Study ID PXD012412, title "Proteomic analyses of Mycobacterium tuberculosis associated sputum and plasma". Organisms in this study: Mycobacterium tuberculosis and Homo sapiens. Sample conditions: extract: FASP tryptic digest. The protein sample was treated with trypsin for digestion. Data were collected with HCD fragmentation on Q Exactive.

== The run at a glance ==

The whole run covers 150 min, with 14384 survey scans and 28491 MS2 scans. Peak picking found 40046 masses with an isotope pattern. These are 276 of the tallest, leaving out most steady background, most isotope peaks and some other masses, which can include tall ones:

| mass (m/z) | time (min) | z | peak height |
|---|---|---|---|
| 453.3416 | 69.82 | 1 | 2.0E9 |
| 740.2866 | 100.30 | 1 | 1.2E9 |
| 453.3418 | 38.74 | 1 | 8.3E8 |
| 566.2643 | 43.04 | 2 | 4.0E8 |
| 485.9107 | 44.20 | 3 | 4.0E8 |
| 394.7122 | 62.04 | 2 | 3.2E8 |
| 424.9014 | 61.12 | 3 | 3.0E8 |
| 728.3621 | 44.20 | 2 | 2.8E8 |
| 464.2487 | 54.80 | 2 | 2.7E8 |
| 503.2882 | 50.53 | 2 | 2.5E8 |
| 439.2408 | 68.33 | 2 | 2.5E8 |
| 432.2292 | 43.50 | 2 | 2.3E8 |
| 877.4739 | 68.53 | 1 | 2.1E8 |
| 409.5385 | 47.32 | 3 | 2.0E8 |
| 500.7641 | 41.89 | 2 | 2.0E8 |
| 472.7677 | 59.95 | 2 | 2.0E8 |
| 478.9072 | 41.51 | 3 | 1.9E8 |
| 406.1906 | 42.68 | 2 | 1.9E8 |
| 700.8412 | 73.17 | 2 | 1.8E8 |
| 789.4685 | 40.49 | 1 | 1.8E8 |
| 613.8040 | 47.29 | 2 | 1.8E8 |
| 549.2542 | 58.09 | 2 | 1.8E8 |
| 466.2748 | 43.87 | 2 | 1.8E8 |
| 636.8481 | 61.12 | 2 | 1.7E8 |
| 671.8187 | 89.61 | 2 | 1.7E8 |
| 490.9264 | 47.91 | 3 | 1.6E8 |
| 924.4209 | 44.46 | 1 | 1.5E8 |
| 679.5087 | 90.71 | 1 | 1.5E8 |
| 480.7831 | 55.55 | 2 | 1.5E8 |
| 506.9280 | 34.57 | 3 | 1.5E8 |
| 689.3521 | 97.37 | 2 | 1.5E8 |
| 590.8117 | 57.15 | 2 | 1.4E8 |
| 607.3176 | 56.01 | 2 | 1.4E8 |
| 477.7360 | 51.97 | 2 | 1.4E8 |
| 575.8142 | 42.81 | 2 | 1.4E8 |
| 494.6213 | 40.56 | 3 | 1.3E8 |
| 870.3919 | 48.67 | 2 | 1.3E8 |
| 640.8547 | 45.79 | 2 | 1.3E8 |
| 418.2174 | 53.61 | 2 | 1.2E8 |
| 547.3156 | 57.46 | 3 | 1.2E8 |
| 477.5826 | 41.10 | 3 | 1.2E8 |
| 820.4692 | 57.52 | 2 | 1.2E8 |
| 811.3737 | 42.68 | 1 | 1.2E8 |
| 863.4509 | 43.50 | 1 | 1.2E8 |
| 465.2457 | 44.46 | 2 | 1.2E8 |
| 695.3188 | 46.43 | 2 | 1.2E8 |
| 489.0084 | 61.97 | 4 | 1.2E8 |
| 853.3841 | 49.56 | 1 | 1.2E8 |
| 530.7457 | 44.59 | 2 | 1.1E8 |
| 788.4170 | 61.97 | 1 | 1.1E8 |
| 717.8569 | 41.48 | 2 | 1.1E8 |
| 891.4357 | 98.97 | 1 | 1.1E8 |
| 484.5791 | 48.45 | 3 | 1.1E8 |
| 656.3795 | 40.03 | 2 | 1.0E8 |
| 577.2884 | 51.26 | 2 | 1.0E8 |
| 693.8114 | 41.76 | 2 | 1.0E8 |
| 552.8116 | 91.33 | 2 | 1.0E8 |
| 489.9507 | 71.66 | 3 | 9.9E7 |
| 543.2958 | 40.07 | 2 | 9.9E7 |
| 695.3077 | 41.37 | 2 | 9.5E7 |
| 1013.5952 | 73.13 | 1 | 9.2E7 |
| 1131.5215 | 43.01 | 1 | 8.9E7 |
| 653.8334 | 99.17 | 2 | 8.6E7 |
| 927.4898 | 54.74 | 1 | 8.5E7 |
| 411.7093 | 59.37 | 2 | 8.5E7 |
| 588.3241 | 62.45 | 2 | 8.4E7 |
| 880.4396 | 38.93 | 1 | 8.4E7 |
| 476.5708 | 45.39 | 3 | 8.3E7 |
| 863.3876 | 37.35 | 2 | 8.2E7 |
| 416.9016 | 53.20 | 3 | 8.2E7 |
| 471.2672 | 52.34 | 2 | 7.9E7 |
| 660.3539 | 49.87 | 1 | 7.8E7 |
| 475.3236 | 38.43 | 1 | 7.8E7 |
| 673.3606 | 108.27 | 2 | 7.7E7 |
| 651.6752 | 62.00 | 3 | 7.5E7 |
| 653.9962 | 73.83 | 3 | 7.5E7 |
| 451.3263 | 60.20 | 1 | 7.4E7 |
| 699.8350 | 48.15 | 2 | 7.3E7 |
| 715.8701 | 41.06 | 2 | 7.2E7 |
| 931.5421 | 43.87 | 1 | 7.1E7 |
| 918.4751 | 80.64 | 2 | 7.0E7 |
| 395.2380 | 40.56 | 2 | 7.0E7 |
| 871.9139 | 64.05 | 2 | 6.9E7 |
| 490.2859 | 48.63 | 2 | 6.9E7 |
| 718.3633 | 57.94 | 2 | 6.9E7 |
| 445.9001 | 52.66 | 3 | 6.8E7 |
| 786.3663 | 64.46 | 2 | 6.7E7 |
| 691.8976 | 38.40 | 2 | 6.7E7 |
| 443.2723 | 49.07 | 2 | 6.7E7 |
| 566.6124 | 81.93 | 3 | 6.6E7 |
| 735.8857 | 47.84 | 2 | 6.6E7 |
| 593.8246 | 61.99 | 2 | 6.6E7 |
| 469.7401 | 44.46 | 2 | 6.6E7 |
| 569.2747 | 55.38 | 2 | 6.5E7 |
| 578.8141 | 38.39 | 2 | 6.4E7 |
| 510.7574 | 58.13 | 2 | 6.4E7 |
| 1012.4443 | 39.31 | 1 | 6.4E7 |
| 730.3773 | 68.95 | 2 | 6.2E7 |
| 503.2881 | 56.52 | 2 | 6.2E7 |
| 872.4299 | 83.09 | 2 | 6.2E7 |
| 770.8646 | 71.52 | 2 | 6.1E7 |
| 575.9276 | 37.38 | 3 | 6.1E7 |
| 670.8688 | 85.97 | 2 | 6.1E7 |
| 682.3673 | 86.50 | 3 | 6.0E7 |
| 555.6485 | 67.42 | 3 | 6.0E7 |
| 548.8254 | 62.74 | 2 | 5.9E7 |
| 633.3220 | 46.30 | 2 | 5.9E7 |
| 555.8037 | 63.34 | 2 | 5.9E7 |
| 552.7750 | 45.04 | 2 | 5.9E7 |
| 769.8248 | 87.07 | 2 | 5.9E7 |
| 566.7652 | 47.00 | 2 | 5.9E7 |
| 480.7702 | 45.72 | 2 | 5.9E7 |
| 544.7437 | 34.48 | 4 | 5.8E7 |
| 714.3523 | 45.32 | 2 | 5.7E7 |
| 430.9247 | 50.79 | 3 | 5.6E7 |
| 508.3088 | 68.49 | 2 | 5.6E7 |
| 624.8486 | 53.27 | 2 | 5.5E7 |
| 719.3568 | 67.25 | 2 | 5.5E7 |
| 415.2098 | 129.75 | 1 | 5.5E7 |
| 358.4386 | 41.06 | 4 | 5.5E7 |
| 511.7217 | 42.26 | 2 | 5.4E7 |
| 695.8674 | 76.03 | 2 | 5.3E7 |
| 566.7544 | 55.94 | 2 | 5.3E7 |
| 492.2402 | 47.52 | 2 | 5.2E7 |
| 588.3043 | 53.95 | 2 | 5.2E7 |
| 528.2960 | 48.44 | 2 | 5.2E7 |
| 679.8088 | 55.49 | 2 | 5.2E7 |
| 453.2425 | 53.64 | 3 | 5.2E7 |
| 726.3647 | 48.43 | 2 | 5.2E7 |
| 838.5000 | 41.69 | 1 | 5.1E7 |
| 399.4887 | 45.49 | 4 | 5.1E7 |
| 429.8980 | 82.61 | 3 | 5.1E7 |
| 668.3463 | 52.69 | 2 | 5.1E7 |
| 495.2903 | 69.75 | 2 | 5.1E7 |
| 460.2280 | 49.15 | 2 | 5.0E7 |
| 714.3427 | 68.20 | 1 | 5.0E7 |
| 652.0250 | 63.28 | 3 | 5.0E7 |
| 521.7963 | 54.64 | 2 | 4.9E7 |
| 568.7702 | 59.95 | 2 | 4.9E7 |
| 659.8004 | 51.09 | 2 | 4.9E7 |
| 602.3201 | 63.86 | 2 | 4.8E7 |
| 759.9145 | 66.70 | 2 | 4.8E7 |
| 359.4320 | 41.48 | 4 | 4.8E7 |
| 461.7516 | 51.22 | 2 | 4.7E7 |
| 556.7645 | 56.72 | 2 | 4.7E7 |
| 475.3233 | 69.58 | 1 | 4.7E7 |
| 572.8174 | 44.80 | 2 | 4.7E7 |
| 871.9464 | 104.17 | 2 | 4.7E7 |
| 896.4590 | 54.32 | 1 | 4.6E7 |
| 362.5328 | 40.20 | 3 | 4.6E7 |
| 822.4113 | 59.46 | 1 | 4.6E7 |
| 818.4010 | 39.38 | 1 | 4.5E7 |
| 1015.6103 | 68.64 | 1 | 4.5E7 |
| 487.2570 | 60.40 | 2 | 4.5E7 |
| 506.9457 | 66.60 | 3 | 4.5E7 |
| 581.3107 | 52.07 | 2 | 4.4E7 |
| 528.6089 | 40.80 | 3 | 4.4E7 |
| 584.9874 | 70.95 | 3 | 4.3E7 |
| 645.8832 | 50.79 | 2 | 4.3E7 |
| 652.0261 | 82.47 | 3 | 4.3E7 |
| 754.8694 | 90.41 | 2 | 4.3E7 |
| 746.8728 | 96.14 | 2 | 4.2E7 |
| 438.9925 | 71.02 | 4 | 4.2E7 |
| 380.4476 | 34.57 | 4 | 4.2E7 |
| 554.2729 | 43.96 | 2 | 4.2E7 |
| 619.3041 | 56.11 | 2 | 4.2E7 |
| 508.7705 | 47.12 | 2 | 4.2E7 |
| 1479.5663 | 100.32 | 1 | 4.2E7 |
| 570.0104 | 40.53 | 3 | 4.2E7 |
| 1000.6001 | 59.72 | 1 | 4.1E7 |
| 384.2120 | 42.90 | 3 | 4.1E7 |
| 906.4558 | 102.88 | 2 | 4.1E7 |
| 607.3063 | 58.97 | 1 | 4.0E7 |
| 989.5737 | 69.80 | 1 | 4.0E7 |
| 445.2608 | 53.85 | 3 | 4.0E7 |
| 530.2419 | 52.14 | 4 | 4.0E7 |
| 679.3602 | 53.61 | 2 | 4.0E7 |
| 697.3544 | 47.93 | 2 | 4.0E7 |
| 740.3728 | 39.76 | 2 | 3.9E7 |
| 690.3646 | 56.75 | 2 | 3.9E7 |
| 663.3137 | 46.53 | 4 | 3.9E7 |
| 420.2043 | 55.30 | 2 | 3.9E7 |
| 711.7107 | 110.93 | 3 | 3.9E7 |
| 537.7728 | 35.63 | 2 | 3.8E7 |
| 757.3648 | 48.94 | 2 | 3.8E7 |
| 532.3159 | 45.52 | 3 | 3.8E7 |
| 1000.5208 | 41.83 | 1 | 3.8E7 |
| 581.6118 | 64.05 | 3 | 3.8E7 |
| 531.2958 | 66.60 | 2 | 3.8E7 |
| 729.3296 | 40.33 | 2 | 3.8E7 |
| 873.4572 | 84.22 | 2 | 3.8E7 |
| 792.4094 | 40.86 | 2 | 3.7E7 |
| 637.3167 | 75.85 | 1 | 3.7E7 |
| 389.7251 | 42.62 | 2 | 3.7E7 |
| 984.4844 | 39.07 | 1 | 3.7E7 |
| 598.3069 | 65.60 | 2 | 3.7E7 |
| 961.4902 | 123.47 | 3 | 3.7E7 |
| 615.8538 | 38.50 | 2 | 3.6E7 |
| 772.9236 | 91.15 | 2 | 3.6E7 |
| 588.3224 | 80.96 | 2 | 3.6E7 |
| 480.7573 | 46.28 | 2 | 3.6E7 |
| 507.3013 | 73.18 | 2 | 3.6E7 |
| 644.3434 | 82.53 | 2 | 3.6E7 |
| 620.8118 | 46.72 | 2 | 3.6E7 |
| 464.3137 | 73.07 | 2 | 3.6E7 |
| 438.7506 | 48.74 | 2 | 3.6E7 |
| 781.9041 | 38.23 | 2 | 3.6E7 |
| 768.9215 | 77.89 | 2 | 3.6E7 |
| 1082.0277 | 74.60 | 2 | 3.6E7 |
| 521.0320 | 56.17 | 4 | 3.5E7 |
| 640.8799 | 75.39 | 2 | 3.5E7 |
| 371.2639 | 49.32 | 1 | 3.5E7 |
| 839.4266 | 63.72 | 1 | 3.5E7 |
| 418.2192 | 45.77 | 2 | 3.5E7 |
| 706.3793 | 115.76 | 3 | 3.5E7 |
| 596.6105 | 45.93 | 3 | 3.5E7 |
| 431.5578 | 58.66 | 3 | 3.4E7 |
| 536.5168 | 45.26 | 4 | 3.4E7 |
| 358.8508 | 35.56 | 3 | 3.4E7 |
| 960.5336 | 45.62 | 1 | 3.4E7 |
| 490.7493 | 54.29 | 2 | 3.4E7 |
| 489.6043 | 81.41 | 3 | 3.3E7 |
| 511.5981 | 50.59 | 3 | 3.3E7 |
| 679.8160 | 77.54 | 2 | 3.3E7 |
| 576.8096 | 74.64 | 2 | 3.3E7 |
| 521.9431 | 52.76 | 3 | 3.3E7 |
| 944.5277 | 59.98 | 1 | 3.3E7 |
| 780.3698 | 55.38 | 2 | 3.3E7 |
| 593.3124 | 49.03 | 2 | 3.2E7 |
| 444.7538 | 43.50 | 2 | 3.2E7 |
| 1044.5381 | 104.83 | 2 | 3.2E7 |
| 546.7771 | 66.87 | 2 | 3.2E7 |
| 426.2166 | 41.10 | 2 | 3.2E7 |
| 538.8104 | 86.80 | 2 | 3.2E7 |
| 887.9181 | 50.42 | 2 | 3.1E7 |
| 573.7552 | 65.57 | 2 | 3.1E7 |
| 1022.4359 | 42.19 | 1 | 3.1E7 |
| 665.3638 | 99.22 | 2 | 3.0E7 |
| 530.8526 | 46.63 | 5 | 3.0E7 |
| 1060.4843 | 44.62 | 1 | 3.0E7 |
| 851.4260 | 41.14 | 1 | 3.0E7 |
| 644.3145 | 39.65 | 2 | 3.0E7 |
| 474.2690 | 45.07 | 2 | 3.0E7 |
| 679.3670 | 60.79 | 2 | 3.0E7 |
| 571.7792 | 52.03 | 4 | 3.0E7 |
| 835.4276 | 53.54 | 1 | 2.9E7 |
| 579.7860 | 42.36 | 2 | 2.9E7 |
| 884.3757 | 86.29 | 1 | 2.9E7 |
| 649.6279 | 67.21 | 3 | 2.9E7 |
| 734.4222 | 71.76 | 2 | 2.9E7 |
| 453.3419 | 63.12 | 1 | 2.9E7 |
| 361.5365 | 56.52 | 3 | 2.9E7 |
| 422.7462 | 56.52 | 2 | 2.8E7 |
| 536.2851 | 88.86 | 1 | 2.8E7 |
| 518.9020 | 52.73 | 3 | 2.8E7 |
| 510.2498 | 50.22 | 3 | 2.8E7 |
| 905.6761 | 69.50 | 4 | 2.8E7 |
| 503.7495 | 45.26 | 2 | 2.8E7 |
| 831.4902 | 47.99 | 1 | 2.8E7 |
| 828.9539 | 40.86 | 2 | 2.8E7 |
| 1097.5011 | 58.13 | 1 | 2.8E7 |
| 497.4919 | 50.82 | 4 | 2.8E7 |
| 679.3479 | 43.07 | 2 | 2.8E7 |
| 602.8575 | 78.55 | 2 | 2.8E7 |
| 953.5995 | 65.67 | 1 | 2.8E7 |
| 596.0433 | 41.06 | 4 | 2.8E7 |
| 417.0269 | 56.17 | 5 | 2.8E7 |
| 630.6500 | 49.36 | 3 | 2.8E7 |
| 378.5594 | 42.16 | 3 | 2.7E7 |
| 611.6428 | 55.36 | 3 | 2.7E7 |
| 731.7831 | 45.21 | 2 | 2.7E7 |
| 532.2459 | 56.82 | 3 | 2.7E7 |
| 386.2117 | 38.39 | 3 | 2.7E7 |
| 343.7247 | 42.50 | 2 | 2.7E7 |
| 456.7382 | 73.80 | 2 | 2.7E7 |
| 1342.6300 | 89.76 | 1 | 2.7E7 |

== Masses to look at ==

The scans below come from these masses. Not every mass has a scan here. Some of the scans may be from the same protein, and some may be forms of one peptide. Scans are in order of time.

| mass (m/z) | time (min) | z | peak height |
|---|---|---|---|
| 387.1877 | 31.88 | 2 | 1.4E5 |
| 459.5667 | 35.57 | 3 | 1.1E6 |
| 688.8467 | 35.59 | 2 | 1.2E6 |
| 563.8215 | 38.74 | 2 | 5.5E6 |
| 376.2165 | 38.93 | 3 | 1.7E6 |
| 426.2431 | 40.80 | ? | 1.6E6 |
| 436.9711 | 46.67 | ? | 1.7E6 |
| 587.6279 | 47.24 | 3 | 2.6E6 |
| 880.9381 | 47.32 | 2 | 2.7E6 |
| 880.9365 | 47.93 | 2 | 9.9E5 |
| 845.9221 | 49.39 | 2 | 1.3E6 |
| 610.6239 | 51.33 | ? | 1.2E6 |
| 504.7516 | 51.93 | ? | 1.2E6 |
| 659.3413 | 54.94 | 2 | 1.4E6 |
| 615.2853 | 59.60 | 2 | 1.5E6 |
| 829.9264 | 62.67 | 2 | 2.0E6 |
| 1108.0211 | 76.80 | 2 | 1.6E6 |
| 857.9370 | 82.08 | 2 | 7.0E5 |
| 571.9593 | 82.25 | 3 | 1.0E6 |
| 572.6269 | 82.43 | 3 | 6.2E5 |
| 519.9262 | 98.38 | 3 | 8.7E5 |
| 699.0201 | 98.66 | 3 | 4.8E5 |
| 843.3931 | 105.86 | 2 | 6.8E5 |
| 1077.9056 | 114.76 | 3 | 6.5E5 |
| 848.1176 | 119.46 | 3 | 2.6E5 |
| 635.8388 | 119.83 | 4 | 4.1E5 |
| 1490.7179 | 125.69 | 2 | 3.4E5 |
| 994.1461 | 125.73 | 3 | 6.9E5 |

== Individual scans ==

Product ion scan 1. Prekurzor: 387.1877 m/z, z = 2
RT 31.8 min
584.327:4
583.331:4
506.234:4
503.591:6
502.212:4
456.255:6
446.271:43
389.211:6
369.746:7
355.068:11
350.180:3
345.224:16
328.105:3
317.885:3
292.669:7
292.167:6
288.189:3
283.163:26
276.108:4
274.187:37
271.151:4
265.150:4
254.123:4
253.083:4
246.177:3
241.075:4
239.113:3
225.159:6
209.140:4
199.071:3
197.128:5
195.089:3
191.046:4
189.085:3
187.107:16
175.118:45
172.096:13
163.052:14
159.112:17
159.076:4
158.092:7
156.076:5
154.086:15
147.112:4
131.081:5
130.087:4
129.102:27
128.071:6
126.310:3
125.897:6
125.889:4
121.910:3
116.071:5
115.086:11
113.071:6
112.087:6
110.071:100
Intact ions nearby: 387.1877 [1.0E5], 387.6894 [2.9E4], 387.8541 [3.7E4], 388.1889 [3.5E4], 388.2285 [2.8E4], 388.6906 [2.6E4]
Plausible peptides: {"SCHTGLR": 0.85, "something else": 0.15}
From: Lactotransferrin (LTF, P02788)
Assignments: 175.118 = y1, 345.224 = y3, 446.271 = y4, 583.331 = y5, 292.167 = y5²⁺, 191.046 = b2, 328.105 = b3, 158.092 = y1-NH3, 283.163 = y5-H2O²⁺, 163.052 = a2, 131.081 = int TG-CO, 159.076 = int TG, 239.113 = int HT, 241.075 = int CH, 110.071 = immonium H, 112.087 = immonium R-NH3

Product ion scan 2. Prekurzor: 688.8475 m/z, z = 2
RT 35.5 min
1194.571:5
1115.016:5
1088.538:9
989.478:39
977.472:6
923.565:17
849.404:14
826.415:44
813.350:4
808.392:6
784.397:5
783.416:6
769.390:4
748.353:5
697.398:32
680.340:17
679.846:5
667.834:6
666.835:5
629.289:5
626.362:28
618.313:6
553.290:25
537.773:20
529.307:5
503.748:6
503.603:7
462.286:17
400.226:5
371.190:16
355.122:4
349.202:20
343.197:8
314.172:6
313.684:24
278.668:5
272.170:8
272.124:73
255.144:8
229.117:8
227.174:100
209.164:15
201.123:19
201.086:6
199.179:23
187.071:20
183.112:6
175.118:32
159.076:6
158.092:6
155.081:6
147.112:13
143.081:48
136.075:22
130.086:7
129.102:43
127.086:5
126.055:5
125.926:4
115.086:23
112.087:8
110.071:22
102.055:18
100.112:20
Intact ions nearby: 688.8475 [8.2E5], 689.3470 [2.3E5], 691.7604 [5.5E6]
Plausible peptides: {"AAEVYGTERQPR": 0.99}
From: Lactotransferrin (LTF, P02788)
Assignments: 175.118 = y1, 272.170 = y2, 400.226 = y3, 503.748 = y8²⁺, 553.290 = y9²⁺, 143.081 = b2, 272.124 = b3, 371.190 = b4, 977.472 = b9, 158.092 = y1-NH3, 255.144 = y2-NH3, 769.390 = y6-NH3, 826.415 = y7-NH3, 989.478 = y8-NH3, 1088.538 = y9-NH3, 115.086 = a2, 343.197 = a4, 679.846 = precursor-H2O²⁺, 680.340 = precursor-NH3²⁺, 102.055 = immonium E, 112.087 = immonium R-NH3, 136.075 = immonium Y

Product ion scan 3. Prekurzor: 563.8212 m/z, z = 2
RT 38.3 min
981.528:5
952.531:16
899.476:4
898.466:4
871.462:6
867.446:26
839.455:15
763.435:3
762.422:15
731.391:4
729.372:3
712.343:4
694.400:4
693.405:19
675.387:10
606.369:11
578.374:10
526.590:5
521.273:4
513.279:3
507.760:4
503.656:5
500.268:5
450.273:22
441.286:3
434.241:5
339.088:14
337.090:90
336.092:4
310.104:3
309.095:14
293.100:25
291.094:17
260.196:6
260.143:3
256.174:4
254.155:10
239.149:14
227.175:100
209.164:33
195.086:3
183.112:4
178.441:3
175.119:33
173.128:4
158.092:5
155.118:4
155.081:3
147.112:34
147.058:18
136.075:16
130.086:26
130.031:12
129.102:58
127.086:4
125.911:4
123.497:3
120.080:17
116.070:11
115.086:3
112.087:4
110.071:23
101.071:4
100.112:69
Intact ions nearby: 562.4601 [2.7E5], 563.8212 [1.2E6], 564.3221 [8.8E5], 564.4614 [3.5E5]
Plausible peptides: {"VRGPPVSC[Propionamide]IK": 0.90}
From: Lactotransferrin (LTF, P02788)
Assignments: 147.112 = y1, 260.196 = y2, 434.241 = y3, 521.273 = y4, 871.462 = y8, 256.174 = b2, 254.155 = b5²⁺, 606.369 = b6, 693.405 = b7, 867.446 = b8, 129.102 = y1-H2O, 130.086 = y1-NH3, 239.149 = b2-NH3, 675.387 = b7-H2O, 578.374 = a6, 839.455 = a8, 112.087 = immonium R-NH3

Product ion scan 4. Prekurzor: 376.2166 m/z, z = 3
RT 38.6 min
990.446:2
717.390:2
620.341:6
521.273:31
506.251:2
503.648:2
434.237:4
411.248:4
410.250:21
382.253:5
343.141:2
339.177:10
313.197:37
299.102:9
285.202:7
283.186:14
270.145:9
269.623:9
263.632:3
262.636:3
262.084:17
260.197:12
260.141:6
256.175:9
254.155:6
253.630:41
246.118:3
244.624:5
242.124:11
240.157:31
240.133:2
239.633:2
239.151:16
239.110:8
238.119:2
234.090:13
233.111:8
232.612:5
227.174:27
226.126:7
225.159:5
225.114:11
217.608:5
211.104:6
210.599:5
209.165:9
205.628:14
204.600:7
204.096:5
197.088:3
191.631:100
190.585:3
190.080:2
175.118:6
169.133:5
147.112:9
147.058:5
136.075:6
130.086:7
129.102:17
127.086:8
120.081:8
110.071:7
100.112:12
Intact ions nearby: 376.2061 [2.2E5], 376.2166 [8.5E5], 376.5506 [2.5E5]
The same neutral mass as scan 3, at another charge and at about the same time. The peaks in common include scan 3's b2, b5²⁺, y1, y2, y3 and y4.
Plausible peptides: {"VRGPPVSC[Propionamide]IK": 0.75, "something else": 0.25}
From: Lactotransferrin (LTF, P02788), if the peptide is right
Assignments: 147.112 = y1, 260.197 = y2, 434.237 = y3, 521.273 = y4, 620.341 = y5, 717.390 = y6, 256.175 = b2, 313.197 = b3, 410.250 = b4, 205.628 = b4²⁺, 254.155 = b5²⁺, 129.102 = y1-H2O, 130.086 = y1-NH3, 239.151 = b2-NH3, 120.081 = b2-NH3²⁺, 285.202 = a3, 382.253 = a4

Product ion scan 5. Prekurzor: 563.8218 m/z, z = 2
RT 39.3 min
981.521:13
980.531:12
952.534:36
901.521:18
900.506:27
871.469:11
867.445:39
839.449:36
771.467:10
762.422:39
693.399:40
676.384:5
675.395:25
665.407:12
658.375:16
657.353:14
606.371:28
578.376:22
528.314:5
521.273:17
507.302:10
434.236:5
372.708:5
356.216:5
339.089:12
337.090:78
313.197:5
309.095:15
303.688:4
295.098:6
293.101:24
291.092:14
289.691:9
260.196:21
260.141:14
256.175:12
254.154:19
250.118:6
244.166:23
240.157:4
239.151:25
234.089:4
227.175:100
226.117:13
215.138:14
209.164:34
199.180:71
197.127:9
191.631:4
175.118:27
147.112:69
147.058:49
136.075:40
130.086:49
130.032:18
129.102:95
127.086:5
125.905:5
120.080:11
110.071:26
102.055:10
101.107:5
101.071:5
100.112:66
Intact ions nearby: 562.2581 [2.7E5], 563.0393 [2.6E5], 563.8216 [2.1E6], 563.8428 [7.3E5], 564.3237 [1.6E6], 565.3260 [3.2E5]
Same precursor as scan 3. Shared peaks include scan 3's b5²⁺, b6, b7, b8, y1, y2, y4 and y8.
Plausible peptides: {"VRGPPVSC[Propionamide]IK": 0.90}
From: Lactotransferrin (LTF, P02788)
Assignments: 147.112 = y1, 260.196 = y2, 521.273 = y4, 871.469 = y8, 256.175 = b2, 313.197 = b3, 507.302 = b5, 254.154 = b5²⁺, 606.371 = b6, 303.688 = b6²⁺, 693.399 = b7, 867.445 = b8, 980.531 = b9, 129.102 = y1-H2O, 130.086 = y1-NH3, 239.151 = b2-NH3, 675.395 = b7-H2O, 578.376 = a6, 665.407 = a7, 839.449 = a8, 952.534 = a9, 101.107 = immonium K

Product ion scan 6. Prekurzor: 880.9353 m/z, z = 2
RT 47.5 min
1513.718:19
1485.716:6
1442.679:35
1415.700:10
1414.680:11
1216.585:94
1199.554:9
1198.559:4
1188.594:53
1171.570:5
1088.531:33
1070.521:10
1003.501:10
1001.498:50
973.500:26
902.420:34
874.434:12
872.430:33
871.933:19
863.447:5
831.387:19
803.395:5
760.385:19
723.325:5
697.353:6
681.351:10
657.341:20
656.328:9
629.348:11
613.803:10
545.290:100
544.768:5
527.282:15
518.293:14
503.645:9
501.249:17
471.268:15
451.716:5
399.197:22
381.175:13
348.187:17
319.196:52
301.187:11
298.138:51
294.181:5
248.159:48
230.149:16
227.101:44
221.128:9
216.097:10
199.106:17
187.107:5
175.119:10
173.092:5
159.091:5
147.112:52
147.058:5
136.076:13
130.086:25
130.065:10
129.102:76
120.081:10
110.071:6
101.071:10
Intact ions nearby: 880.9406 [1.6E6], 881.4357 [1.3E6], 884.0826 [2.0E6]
Plausible peptides: {"RSVQWC[Propionamide]AVSQPEATK": 0.90}
From: Lactotransferrin (LTF, P02788)
Assignments: 147.112 = y1, 248.159 = y2, 319.196 = y3, 545.290 = y5, 760.385 = y7, 471.268 = b4, 657.341 = b5, 831.387 = b6, 902.420 = b7, 451.716 = b7²⁺, 1001.498 = b8, 501.249 = b8²⁺, 1088.531 = b9, 544.768 = b9²⁺, 1216.585 = b10, 1442.679 = b12, 1513.718 = b13, 129.102 = y1-H2O, 130.086 = y1-NH3, 230.149 = y2-H2O, 301.187 = y3-H2O, 527.282 = y5-H2O, 656.328 = y6-NH3, 1070.521 = b9-H2O, 1198.559 = b10-H2O, 1199.554 = b10-NH3, 629.348 = a5, 803.395 = a6, 874.434 = a7, 973.500 = a8, 1188.594 = a10, 1414.680 = a12, 1485.716 = a13, 871.933 = precursor-H2O²⁺, 872.430 = precursor-NH3²⁺, 173.092 = int AT, 187.107 = int SV, 199.106 = int PE-CO, 216.097 = int SQ, 227.101 = int PE, 298.138 = int PEA, 101.071 = immonium Q, 159.091 = immonium W

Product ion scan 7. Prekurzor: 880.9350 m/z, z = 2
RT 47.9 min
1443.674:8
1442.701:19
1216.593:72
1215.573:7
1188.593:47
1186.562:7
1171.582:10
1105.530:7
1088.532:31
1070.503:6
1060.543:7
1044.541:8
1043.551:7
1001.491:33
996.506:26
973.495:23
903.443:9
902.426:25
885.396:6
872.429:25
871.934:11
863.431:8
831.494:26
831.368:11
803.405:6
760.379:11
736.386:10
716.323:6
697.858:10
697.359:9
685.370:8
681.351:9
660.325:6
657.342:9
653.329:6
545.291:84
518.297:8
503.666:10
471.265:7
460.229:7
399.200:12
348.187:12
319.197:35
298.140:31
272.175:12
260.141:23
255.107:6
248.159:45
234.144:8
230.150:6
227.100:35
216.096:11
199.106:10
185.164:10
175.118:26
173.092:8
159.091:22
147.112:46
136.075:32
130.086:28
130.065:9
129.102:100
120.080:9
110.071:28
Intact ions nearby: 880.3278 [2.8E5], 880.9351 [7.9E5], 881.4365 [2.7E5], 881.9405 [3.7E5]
The same precursor as scan 6 and at about the same time. The peaks in common include that scan's b8, b9, b10, y1, y2, y3, y5 and y7.
Plausible peptides: {"RSVQWC[Propionamide]AVSQPEATK": 0.75, "something else": 0.25}
From: Lactotransferrin (LTF, P02788), if the peptide is right
Assignments: 147.112 = y1, 248.159 = y2, 319.197 = y3, 545.291 = y5, 760.379 = y7, 471.265 = b4, 657.342 = b5, 902.426 = b7, 1001.491 = b8, 1088.532 = b9, 1216.593 = b10, 129.102 = y1-H2O, 130.086 = y1-NH3, 230.150 = y2-H2O, 885.396 = b7-NH3, 973.495 = a8, 1188.593 = a10, 871.934 = precursor-H2O²⁺, 872.429 = precursor-NH3²⁺, 173.092 = int AT, 199.106 = int PE-CO, 216.096 = int SQ, 227.100 = int PE, 298.140 = int PEA, 159.091 = immonium W

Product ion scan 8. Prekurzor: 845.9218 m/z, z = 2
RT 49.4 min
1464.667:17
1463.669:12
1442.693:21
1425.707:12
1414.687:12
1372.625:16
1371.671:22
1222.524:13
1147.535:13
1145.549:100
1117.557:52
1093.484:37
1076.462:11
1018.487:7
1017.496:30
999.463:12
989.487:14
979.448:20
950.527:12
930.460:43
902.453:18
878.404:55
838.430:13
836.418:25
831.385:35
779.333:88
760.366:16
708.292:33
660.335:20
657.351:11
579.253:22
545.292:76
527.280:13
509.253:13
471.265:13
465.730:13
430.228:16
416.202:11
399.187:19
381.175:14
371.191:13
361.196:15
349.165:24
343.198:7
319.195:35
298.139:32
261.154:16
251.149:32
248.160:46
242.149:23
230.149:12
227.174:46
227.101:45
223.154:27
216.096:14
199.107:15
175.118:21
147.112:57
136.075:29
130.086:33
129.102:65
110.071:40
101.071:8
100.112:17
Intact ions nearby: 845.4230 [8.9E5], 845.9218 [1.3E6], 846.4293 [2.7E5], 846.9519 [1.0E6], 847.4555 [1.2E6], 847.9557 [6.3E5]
Plausible peptides: {"RSVQWCAVSQPEATK selected as M+1": 0.99}
From: Lactotransferrin (LTF, P02788)
Assignments: 147.112 = y1, 248.160 = y2, 319.195 = y3, 545.292 = y5, 430.228 = y8²⁺, 471.265 = b4, 657.351 = b5, 760.366 = b6, 831.385 = b7, 416.202 = b7²⁺, 930.460 = b8, 465.730 = b8²⁺, 1017.496 = b9, 509.253 = b9²⁺, 1145.549 = b10, 1371.671 = b12, 1442.693 = b13, 129.102 = y1-H2O, 130.086 = y1-NH3, 230.149 = y2-H2O, 527.280 = y5-H2O, 999.463 = b9-H2O, 1117.557 = a10, 1414.687 = a13, 836.418 = precursor-H2O²⁺, 298.139 = int PEA, 399.187 = int PEAT, 101.071 = immonium Q

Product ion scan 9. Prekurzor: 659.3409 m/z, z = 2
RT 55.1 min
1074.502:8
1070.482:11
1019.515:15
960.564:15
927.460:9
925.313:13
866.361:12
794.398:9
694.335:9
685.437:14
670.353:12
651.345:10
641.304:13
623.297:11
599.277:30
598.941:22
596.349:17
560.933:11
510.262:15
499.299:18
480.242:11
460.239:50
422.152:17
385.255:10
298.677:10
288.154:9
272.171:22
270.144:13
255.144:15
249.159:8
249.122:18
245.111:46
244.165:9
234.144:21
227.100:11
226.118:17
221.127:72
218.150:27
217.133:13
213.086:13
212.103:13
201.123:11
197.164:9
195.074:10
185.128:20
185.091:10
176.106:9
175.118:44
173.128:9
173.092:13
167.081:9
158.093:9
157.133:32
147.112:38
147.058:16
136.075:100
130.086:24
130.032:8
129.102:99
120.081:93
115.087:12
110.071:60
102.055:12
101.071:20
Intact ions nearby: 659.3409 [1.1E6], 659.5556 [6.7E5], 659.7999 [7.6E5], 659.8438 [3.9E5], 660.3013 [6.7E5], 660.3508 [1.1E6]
Plausible peptides: {"ALNPQNTVFDAK": 0.99}
From: Heat shock 70 kDa protein 1A (HSPA1A, P0DMV8)
Assignments: 147.112 = y1, 218.150 = y2, 480.242 = y4, 794.398 = y7, 1019.515 = y9, 510.262 = y9²⁺, 185.128 = b2, 129.102 = y1-H2O, 130.086 = y1-NH3, 201.123 = y2-NH3, 157.133 = a2, 101.071 = immonium Q, 120.081 = immonium F

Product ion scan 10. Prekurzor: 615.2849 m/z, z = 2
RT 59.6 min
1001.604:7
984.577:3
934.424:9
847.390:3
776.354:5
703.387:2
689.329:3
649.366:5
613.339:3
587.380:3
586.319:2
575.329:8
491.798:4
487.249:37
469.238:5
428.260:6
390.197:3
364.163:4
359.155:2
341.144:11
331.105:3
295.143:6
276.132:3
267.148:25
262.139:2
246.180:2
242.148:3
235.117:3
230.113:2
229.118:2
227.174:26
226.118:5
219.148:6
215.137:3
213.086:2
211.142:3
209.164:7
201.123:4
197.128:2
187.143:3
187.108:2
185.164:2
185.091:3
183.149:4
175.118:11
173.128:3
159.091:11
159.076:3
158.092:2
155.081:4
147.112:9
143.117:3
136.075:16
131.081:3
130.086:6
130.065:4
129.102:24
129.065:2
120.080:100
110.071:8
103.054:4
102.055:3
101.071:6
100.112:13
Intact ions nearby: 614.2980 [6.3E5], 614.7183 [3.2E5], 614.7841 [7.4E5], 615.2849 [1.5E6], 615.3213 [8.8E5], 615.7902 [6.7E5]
Plausible peptides: {"FFSASCVPGADK selected as M+1": 0.99}
From: Lactotransferrin (LTF, P02788)
Assignments: 147.112 = y1, 262.139 = y2, 390.197 = y4, 487.249 = y5, 586.319 = y6, 689.329 = y7, 776.354 = y8, 847.390 = y9, 934.424 = y10, 295.143 = b2, 129.102 = y1-H2O, 130.086 = y1-NH3, 469.238 = y5-H2O, 364.163 = b3-H2O, 267.148 = a2, 101.071 = int GA-CO, 129.065 = int GA, 131.081 = int SA-CO, 155.081 = int PG, 159.076 = int SA, 197.128 = int VP, 226.118 = int PGA, 341.144 = int PGAD, 120.080 = immonium F

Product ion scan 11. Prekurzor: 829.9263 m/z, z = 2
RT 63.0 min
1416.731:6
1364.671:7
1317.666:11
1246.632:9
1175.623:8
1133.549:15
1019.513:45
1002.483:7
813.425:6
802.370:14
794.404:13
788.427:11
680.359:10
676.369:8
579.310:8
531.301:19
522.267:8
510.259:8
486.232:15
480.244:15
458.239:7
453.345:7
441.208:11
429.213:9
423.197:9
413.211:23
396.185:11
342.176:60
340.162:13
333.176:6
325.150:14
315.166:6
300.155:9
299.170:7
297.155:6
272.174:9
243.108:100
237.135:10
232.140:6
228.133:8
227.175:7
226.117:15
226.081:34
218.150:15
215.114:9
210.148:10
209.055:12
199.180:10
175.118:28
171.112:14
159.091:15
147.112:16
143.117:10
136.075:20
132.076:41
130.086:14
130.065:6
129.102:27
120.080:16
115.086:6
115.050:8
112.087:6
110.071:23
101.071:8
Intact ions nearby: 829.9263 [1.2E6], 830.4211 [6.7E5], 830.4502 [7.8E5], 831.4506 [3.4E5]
Compared with scan 9, the neutral mass is about 341.17 Da heavier. Shared peaks include that scan's y1, y2, y4, y7, y9 and y9²⁺.
Plausible peptides: {"NQVALNPQNTVFDAK": 0.99}
From: Heat shock 70 kDa protein 1A (HSPA1A, P0DMV8)
Assignments: 147.112 = y1, 218.150 = y2, 333.176 = y3, 480.244 = y4, 579.310 = y5, 680.359 = y6, 794.404 = y7, 1019.513 = y9, 510.259 = y9²⁺, 1133.549 = y10, 1246.632 = y11, 1317.666 = y12, 1416.731 = y13, 243.108 = b2, 342.176 = b3, 413.211 = b4, 129.102 = y1-H2O, 130.086 = y1-NH3, 315.166 = y3-H2O, 1002.483 = y9-NH3, 226.081 = b2-NH3, 325.150 = b3-NH3, 396.185 = b4-NH3, 215.114 = a2, 143.117 = int VA-CO, 171.112 = int VA, 226.117 = int PQ, 228.133 = int QV, 299.170 = int QVA, 340.162 = int NPQ, 441.208 = int PQNT, 101.071 = immonium Q, 120.080 = immonium F

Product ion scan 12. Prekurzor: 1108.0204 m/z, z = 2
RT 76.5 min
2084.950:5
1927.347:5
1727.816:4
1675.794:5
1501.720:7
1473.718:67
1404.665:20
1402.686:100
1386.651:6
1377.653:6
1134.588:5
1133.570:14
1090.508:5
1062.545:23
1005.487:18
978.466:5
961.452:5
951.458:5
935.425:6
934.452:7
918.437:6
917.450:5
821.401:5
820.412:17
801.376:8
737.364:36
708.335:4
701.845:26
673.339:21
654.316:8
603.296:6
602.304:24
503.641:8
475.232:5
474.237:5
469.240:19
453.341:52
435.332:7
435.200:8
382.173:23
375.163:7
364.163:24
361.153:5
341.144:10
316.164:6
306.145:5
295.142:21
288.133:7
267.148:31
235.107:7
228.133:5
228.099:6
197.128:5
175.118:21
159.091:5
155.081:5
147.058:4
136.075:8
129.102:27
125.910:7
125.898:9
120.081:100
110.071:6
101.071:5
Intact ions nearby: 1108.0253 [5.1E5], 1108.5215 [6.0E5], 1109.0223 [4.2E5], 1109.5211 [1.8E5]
Plausible peptides: {"FFSASCVPGADKGQFPNLC[Propionamide]R": 0.35, "something else": 0.65}
From: Lactotransferrin (LTF, P02788), if the peptide is right
Assignments: 175.118 = y1, 673.339 = y5, 820.412 = y6, 1005.487 = y8, 1133.570 = y9, 1473.718 = y13, 737.364 = y13²⁺, 1675.794 = y15, 295.142 = b2, 382.173 = b3, 364.163 = b3-H2O, 435.200 = b4-H2O, 267.148 = a2, 155.081 = int PG, 197.128 = int VP, 228.133 = int NL, 235.107 = int FS, 288.133 = int FSA-H2O, 306.145 = int FSA, 341.144 = int PGAD, 361.153 = int ASCV, 469.240 = int PGADK, 101.071 = immonium Q, 120.081 = immonium F

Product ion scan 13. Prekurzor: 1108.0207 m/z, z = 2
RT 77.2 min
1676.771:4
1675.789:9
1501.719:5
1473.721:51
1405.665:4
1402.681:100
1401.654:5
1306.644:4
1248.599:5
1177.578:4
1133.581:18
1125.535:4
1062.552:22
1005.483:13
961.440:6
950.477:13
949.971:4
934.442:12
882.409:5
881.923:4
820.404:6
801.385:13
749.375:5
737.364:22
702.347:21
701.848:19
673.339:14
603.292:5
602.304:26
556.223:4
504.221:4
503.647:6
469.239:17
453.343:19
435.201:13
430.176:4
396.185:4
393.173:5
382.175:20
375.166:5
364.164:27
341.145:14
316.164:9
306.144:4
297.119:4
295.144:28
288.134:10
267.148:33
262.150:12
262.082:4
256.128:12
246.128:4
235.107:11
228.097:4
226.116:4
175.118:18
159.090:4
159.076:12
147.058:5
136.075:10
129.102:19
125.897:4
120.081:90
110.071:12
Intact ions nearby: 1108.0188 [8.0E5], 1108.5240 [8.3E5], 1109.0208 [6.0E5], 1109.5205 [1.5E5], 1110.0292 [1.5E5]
Plausible peptides: {"FFSASCVPGADKGQFPNLC[Propionamide]R": 0.45, "something else": 0.55}
From: Lactotransferrin (LTF, P02788), if the peptide is right
Assignments: 175.118 = y1, 673.339 = y5, 820.404 = y6, 1005.483 = y8, 1133.581 = y9, 1248.599 = y10, 1473.721 = y13, 737.364 = y13²⁺, 1675.789 = y15, 881.923 = y16²⁺, 295.144 = b2, 382.175 = b3, 364.164 = b3-H2O, 435.201 = b4-H2O, 267.148 = a2, 159.076 = int SA, 226.116 = int PGA, 235.107 = int FS, 262.082 = int ASC, 288.134 = int LC[Propionamide], 306.144 = int FSA, 341.145 = int PGAD, 393.173 = int FSAS, 469.239 = int PGADK, 120.081 = immonium F

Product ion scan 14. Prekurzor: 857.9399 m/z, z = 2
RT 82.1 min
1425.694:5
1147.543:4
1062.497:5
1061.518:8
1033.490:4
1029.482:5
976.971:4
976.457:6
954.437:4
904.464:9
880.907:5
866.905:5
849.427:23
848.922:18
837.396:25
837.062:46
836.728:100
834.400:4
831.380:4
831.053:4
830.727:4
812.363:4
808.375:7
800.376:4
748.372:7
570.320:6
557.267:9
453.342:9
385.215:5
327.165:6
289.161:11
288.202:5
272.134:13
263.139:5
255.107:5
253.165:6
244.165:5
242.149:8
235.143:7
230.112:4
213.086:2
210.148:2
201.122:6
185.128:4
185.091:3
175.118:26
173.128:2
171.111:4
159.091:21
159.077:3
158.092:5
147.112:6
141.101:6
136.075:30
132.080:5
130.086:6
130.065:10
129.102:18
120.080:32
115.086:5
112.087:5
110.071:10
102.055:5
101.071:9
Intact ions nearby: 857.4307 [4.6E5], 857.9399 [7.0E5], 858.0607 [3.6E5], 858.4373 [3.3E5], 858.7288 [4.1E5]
Plausible peptides: {"RDSPIQCIQAIAENR selected as M+1": 0.50, "something else": 0.50}
From: Lactotransferrin (LTF, P02788), if the peptide is right
Assignments: 175.118 = y1, 289.161 = y2, 272.134 = b2, 800.376 = b7, 158.092 = y1-NH3, 255.107 = b2-NH3, 848.922 = precursor-NH3²⁺, 101.071 = immonium Q, 102.055 = immonium E, 112.087 = immonium R-NH3, 849.427 = precursor-NH3²⁺ 13C

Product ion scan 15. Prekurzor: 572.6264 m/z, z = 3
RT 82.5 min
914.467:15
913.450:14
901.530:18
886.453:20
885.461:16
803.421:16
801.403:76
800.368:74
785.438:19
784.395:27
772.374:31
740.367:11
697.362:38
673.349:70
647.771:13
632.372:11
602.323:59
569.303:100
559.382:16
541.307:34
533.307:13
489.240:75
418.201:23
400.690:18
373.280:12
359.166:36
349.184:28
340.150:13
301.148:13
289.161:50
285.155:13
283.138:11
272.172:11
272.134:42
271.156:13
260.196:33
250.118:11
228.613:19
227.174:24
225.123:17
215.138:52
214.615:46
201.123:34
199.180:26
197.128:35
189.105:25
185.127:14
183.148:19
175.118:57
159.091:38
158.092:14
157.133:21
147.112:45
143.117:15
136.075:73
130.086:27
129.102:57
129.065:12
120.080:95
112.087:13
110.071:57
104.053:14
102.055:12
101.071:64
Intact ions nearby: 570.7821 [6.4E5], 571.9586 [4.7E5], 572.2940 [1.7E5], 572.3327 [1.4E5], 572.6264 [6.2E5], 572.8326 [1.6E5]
Plausible peptides: {"RDSPIQCIQAIAENR selected as M+2": 0.99}
From: Lactotransferrin (LTF, P02788)
Assignments: 175.118 = y1, 289.161 = y2, 418.201 = y3, 489.240 = y4, 602.323 = y5, 272.134 = b2, 359.166 = b3, 228.613 = b4²⁺, 569.303 = b5, 285.155 = b5²⁺, 697.362 = b6, 349.184 = b6²⁺, 800.368 = b7, 400.690 = b7²⁺, 913.450 = b8, 158.092 = y1-NH3, 784.395 = y7-NH3, 541.307 = a5, 772.374 = a7, 885.461 = a8, 101.071 = immonium Q, 102.055 = immonium E, 112.087 = immonium R-NH3

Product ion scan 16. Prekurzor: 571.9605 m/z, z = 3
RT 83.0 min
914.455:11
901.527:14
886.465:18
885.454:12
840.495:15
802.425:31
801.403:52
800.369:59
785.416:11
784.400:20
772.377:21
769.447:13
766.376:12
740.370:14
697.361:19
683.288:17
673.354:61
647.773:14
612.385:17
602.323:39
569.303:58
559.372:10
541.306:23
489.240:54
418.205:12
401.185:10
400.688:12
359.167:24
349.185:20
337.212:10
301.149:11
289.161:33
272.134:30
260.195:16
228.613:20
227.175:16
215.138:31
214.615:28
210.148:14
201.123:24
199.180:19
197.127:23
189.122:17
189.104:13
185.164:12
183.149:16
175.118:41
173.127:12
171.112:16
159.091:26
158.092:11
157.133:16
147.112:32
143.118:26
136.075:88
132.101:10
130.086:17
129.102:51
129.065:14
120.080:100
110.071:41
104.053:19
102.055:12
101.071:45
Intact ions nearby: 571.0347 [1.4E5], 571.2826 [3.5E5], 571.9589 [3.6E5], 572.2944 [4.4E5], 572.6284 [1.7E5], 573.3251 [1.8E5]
Plausible peptides: {"RDSPIQCIQAIAENR": 0.99}
From: Lactotransferrin (LTF, P02788)
Assignments: 175.118 = y1, 289.161 = y2, 418.205 = y3, 489.240 = y4, 602.323 = y5, 272.134 = b2, 359.167 = b3, 228.613 = b4²⁺, 569.303 = b5, 697.361 = b6, 349.185 = b6²⁺, 800.369 = b7, 400.688 = b7²⁺, 158.092 = y1-NH3, 784.400 = y7-NH3, 541.306 = a5, 772.377 = a7, 101.071 = immonium Q, 102.055 = immonium E

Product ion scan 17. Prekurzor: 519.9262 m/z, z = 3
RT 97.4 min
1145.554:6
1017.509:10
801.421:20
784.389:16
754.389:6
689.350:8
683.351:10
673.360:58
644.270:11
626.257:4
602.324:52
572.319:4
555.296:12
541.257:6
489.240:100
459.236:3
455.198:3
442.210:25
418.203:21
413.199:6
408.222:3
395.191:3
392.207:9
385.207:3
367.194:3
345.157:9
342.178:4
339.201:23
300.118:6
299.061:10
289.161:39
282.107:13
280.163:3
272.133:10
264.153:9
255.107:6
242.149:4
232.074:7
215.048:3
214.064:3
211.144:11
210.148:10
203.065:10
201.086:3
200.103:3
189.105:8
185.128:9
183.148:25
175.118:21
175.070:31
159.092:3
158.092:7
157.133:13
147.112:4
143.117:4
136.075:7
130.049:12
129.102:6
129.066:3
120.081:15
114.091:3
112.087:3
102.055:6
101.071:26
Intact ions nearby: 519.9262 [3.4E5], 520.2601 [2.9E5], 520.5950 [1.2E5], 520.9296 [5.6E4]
Compared with scan 16, the neutral mass is about 156.10 Da lighter. Shared peaks include scan 16's y1, y2, y3, y4 and y5. Moved by the same mass: scan 16's b3 to 203.065 (b2 here), b5 to 413.199 (b4 here), b6 to 541.257 (b5 here), b7 to 644.270 (b6 here).
Plausible peptides: {"DSPIQCIQAIAENR": 0.99}
From: Lactotransferrin (LTF, P02788)
Assignments: 175.118 = y1, 289.161 = y2, 418.203 = y3, 489.240 = y4, 602.324 = y5, 673.360 = y6, 801.421 = y7, 1017.509 = y9, 203.065 = b2, 300.118 = b3, 413.199 = b4, 541.257 = b5, 644.270 = b6, 158.092 = y1-NH3, 272.133 = y2-NH3, 784.389 = y7-NH3, 392.207 = y7-H2O²⁺, 282.107 = b3-H2O, 395.191 = b4-H2O, 626.257 = b6-H2O, 175.070 = a2, 385.207 = a4, 157.133 = int AI-CO, 183.148 = int PI-CO, 185.128 = int AI, 200.103 = int QA, 201.086 = int AE, 211.144 = int PI, 232.074 = int QC, 242.149 = int IQ, 339.201 = int PIQ, 345.157 = int IQC, 442.210 = int PIQC, 555.296 = int PIQCI, 683.351 = int PIQCIQ, 101.071 = immonium Q, 102.055 = immonium E, 112.087 = immonium R-NH3

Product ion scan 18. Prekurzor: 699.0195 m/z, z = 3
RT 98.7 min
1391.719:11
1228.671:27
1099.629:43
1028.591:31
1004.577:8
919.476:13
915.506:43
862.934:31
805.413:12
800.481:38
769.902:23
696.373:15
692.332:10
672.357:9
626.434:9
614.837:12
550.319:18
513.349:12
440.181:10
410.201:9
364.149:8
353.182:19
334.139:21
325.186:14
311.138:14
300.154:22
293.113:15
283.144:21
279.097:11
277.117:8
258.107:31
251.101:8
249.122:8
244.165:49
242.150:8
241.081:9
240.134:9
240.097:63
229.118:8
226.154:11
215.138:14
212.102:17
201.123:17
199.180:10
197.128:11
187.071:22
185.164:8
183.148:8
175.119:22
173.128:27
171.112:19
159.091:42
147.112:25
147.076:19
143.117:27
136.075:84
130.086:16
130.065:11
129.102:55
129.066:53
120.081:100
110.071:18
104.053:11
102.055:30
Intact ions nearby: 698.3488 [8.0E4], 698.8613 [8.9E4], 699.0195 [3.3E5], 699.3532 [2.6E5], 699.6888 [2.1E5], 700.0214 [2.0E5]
Plausible peptides: {"EQLGEFYEALDC[Propionamide]LRIPK": 0.90}
From: Alpha-1-acid glycoprotein 1 (ORM1, P02763)
Assignments: 147.112 = y1, 244.165 = y2, 513.349 = y4, 626.434 = y5, 800.481 = y6, 915.506 = y7, 1028.591 = y8, 1099.629 = y9, 550.319 = y9²⁺, 1228.671 = y10, 614.837 = y10²⁺, 1391.719 = y11, 696.373 = y11²⁺, 769.902 = y12²⁺, 862.934 = y14²⁺, 919.476 = y15²⁺, 258.107 = b2, 129.102 = y1-H2O, 130.086 = y1-NH3, 226.154 = y2-H2O, 240.097 = b2-H2O, 241.081 = b2-NH3, 353.182 = b3-H2O, 410.201 = b4-H2O, 102.055 = a1, 143.117 = int LG-CO, 171.112 = int LG, 187.071 = int GE, 201.123 = int LD-CO, 229.118 = int LD, 242.150 = int QL, 249.122 = int EF-CO, 277.117 = int EF, 283.144 = int FY-CO, 293.113 = int YE, 300.154 = int LGE, 311.138 = int FY, 334.139 = int GEF, 364.149 = int YEA, 440.181 = int EFY, 120.081 = immonium F, 136.075 = immonium Y

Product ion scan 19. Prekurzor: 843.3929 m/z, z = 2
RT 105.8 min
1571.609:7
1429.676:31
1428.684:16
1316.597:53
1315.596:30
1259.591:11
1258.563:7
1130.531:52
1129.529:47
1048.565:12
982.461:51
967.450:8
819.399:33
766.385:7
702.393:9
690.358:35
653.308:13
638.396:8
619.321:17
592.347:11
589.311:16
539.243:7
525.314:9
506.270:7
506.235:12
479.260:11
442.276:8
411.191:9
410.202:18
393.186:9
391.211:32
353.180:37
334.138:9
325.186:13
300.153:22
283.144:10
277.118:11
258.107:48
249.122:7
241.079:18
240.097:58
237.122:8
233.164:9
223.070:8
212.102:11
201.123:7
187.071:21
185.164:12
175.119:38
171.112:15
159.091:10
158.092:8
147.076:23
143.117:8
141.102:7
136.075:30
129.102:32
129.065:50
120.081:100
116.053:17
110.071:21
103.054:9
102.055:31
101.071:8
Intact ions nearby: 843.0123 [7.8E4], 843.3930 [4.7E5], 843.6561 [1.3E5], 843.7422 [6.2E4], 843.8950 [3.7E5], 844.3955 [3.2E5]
Relative to scan 18, this peptide measures about 409.27 Da lighter. Shared peaks include that scan's b2. Moved by the same mass: scan 18's y6 to 391.211 (y3 here), y7 to 506.235 (y4 here), y8 to 619.321 (y5 here), y9 to 690.358 (y6 here), y10 to 819.399 (y7 here).
Plausible peptides: {"EQLGEFYEALDCLR": 0.99}
From: Alpha-1-acid glycoprotein 1 (ORM1, P02763)
Assignments: 175.119 = y1, 391.211 = y3, 506.235 = y4, 619.321 = y5, 690.358 = y6, 819.399 = y7, 410.202 = y7²⁺, 982.461 = y8, 1129.529 = y9, 1258.563 = y10, 1315.596 = y11, 1428.684 = y12, 258.107 = b2, 158.092 = y1-NH3, 240.097 = b2-H2O, 241.079 = b2-NH3, 353.180 = b3-H2O, 411.191 = b4-NH3, 539.243 = b5-H2O, 102.055 = a1, 143.117 = int LG-CO, 171.112 = int LG, 187.071 = int GE, 249.122 = int EF-CO, 277.118 = int EF, 300.153 = int LGE, 334.138 = int GEF, 101.071 = immonium Q, 120.081 = immonium F, 136.075 = immonium Y, 1130.531 = y9 13C

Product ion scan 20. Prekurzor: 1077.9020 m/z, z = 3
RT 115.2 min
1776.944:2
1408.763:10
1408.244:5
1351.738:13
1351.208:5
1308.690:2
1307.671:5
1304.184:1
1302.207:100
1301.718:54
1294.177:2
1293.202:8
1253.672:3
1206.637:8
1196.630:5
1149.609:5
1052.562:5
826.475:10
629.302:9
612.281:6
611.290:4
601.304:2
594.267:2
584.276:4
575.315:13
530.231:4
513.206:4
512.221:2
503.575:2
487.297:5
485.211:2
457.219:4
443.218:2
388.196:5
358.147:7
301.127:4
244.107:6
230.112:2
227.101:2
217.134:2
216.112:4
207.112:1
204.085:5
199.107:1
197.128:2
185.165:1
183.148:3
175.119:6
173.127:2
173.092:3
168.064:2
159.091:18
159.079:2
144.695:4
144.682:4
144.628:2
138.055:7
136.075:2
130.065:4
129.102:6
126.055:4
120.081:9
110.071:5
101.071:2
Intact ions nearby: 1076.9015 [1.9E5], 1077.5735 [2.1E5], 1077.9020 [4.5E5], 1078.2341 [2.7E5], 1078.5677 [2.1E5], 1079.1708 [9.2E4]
Plausible peptides: {"TAGWNVPIGTLRPFLN[Deamidated]WTGPPEPIEAAVAR": 0.60, "something else": 0.40}
From: Lactotransferrin (LTF, P02788), if the peptide is right
Assignments: 175.119 = y1, 487.297 = y5, 826.475 = y8, 1052.562 = y10, 1149.609 = y11, 575.315 = y11²⁺, 1206.637 = y12, 1307.671 = y13, 1253.672 = y23²⁺, 1302.207 = y24²⁺, 1351.738 = y25²⁺, 1408.763 = y26²⁺, 173.092 = b2, 230.112 = b3, 530.231 = b5, 629.302 = b6, 1308.690 = b24²⁺, 1293.202 = y24-H2O²⁺, 512.221 = b5-H2O, 513.206 = b5-NH3, 611.290 = b6-H2O, 612.281 = b6-NH3, 601.304 = a6, 197.128 = int VP, 199.107 = int PE-CO, 216.112 = int GW-CO, 227.101 = int PE, 244.107 = int GW, 301.127 = int WN, 358.147 = int GWN, 457.219 = int GWNV, 120.081 = immonium F, 159.091 = immonium W

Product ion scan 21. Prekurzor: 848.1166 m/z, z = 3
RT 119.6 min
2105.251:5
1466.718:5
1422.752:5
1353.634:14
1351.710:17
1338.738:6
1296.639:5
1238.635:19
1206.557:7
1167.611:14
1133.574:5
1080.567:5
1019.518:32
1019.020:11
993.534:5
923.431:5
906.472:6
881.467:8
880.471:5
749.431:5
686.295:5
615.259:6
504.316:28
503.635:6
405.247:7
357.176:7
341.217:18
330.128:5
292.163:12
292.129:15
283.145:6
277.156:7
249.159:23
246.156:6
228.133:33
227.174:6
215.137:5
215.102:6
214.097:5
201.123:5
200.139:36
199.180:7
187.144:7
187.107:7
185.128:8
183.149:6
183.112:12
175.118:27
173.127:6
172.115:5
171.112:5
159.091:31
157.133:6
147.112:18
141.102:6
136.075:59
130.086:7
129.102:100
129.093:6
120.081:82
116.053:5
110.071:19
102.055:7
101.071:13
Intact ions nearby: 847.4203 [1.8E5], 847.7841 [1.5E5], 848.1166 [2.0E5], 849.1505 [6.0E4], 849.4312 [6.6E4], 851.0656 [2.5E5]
Plausible peptides: {"IYKVPSTEAEALASSLMGLFEKR selected as M+2": 0.90}
From: Rab GDP dissociation inhibitor beta (GDI2, P50395)
Assignments: 175.118 = y1, 749.431 = y6, 880.471 = y7, 1080.567 = y9, 1167.611 = y10, 1238.635 = y11, 1422.752 = y13, 1019.020 = y19²⁺, 277.156 = b2, 405.247 = b3, 504.316 = b4, 249.159 = a2, 330.128 = int EAE, 615.259 = int PSTEAE, 102.055 = immonium E, 120.081 = immonium F, 136.075 = immonium Y, 881.467 = y7 13C, 1019.518 = y19²⁺ 13C

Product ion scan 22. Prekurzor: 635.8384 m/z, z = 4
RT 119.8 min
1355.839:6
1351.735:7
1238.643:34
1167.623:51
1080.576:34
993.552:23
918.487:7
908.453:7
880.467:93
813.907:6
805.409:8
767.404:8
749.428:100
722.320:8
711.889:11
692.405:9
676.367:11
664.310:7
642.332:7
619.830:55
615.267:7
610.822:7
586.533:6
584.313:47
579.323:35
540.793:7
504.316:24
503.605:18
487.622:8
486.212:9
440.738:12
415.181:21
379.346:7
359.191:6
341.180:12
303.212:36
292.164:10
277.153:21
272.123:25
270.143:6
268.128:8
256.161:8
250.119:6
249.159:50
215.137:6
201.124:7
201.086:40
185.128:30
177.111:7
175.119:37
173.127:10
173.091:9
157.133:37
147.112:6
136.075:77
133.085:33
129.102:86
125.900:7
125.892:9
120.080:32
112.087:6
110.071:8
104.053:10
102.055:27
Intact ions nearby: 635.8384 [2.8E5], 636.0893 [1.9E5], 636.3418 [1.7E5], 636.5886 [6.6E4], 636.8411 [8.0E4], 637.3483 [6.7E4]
Plausible peptides: {"IYKVPSTEAEALASSLMGLFEKR": 0.99}
From: Rab GDP dissociation inhibitor beta (GDI2, P50395)
Assignments: 175.119 = y1, 303.212 = y2, 579.323 = y4, 692.405 = y5, 749.428 = y6, 880.467 = y7, 440.738 = y7²⁺, 993.552 = y8, 1080.576 = y9, 540.793 = y9²⁺, 1167.623 = y10, 584.313 = y10²⁺, 1238.643 = y11, 619.830 = y11²⁺, 1351.735 = y12, 676.367 = y12²⁺, 711.889 = y13²⁺, 277.153 = b2, 504.316 = b4, 918.487 = b8, 610.822 = y11-H2O²⁺, 767.404 = y14-H2O²⁺, 249.159 = a2, 157.133 = int AL-CO, 173.091 = int EA-CO, 173.127 = int SL-CO, 185.128 = int AL, 201.086 = int EA, 201.124 = int SL, 272.123 = int AEA, 292.164 = int YK, 359.191 = int LASS, 415.181 = int PSTE, 102.055 = immonium E, 104.053 = immonium M, 112.087 = immonium R-NH3, 120.080 = immonium F, 136.075 = immonium Y

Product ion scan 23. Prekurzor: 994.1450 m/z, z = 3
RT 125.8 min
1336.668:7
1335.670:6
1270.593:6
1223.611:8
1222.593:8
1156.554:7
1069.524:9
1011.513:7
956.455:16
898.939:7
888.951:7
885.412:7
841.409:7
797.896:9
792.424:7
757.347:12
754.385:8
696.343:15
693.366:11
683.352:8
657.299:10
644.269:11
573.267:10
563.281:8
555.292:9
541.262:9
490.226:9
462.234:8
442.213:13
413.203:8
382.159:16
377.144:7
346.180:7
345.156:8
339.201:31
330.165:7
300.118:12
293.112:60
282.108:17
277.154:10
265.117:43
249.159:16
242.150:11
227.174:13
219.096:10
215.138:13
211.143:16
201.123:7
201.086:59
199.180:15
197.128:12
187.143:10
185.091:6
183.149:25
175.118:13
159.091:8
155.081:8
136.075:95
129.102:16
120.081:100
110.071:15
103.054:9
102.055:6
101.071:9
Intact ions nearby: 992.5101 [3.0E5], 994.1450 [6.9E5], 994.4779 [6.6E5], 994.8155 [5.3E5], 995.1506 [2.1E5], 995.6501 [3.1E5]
Relative to scan 17, the neutral mass is about 1422.66 Da heavier. Shared peaks include scan 17's b3, b4, b5 and b6.
Plausible peptides: {"DSPIQCIQAIAENRADAVTLDGGFIYEA": 0.90}
From: Lactotransferrin (LTF, P02788)
Assignments: 219.096 = y2, 382.159 = y3, 300.118 = b3, 413.203 = b4, 541.262 = b5, 644.269 = b6, 757.347 = b7, 885.412 = b8, 956.455 = b9, 1069.524 = b10, 898.939 = b17²⁺, 201.086 = y2-H2O, 282.108 = b3-H2O, 330.165 = int TLD, 339.201 = int PIQ, 345.156 = int IQC, 377.144 = int DGGF, 442.213 = int PIQC, 555.292 = int PIQCI, 683.352 = int PIQCIQ, 101.071 = immonium Q, 102.055 = immonium E, 120.081 = immonium F, 136.075 = immonium Y

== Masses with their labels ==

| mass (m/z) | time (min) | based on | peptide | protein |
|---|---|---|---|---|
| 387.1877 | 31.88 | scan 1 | SCHTGLR | LTF |
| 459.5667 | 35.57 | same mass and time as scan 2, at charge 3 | AAEVYGTERQPR | LTF |
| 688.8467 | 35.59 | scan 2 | AAEVYGTERQPR | LTF |
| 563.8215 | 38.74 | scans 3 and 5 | VRGPPVSC[Propionamide]IK | LTF |
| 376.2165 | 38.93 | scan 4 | VRGPPVSC[Propionamide]IK (uncertain) | LTF, if the peptide is right |
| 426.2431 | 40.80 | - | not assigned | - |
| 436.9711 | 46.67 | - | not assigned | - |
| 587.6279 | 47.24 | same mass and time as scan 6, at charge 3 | RSVQWC[Propionamide]AVSQPEATK | LTF |
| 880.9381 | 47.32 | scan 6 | RSVQWC[Propionamide]AVSQPEATK | LTF |
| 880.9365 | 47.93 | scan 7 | RSVQWC[Propionamide]AVSQPEATK (uncertain) | LTF, if the peptide is right |
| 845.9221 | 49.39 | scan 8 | RSVQWCAVSQPEATK selected as M+1 | LTF |
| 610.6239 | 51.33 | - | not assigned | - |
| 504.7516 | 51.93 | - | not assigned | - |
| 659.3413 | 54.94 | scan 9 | ALNPQNTVFDAK | HSPA1A |
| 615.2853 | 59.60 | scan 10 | FFSASCVPGADK selected as M+1 | LTF |
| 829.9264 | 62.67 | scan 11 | NQVALNPQNTVFDAK | HSPA1A |
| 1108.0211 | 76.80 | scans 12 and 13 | FFSASCVPGADKGQFPNLC[Propionamide]R (only a guess) | LTF, if the peptide is right |
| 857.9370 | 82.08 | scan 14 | RDSPIQCIQAIAENR selected as M+1 (uncertain) | LTF, if the peptide is right |
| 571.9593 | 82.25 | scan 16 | RDSPIQCIQAIAENR | LTF |
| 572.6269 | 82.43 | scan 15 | RDSPIQCIQAIAENR selected as M+2 | LTF |
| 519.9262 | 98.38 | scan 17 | DSPIQCIQAIAENR | LTF |
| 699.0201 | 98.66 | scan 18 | EQLGEFYEALDC[Propionamide]LRIPK | ORM1 |
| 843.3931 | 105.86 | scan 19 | EQLGEFYEALDCLR | ORM1 |
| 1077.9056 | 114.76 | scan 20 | TAGWNVPIGTLRPFLN[Deamidated]WTGPPEPIEAAVAR (uncertain) | LTF, if the peptide is right |
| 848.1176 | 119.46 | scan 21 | IYKVPSTEAEALASSLMGLFEKR selected as M+2 | GDI2 |
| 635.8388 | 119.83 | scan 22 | IYKVPSTEAEALASSLMGLFEKR | GDI2 |
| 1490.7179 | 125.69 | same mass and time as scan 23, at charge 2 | DSPIQCIQAIAENRADAVTLDGGFIYEA | LTF |
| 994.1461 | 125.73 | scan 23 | DSPIQCIQAIAENRADAVTLDGGFIYEA | LTF |

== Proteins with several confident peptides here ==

- Scans 1, 2, 3, 5, 6, 8, 10, 15, 16, 17 and 23: 8 peptides of Lactotransferrin (LTF, P02788). These scans cover residues 23-37, 48-86, 97-108, 133-139 and 171-182 of its 710 residues. Scans 4, 7, 12, 13, 14 and 20 may belong here too.
- Scans 9 and 11: 2 peptides of Heat shock 70 kDa protein 1A (HSPA1A, P0DMV8). These scans cover residues 57-71 of its 641 residues.
- Scans 18 and 19: 2 peptides of Alpha-1-acid glycoprotein 1 (ORM1, P02763). These scans cover residues 154-170 of its 201 residues.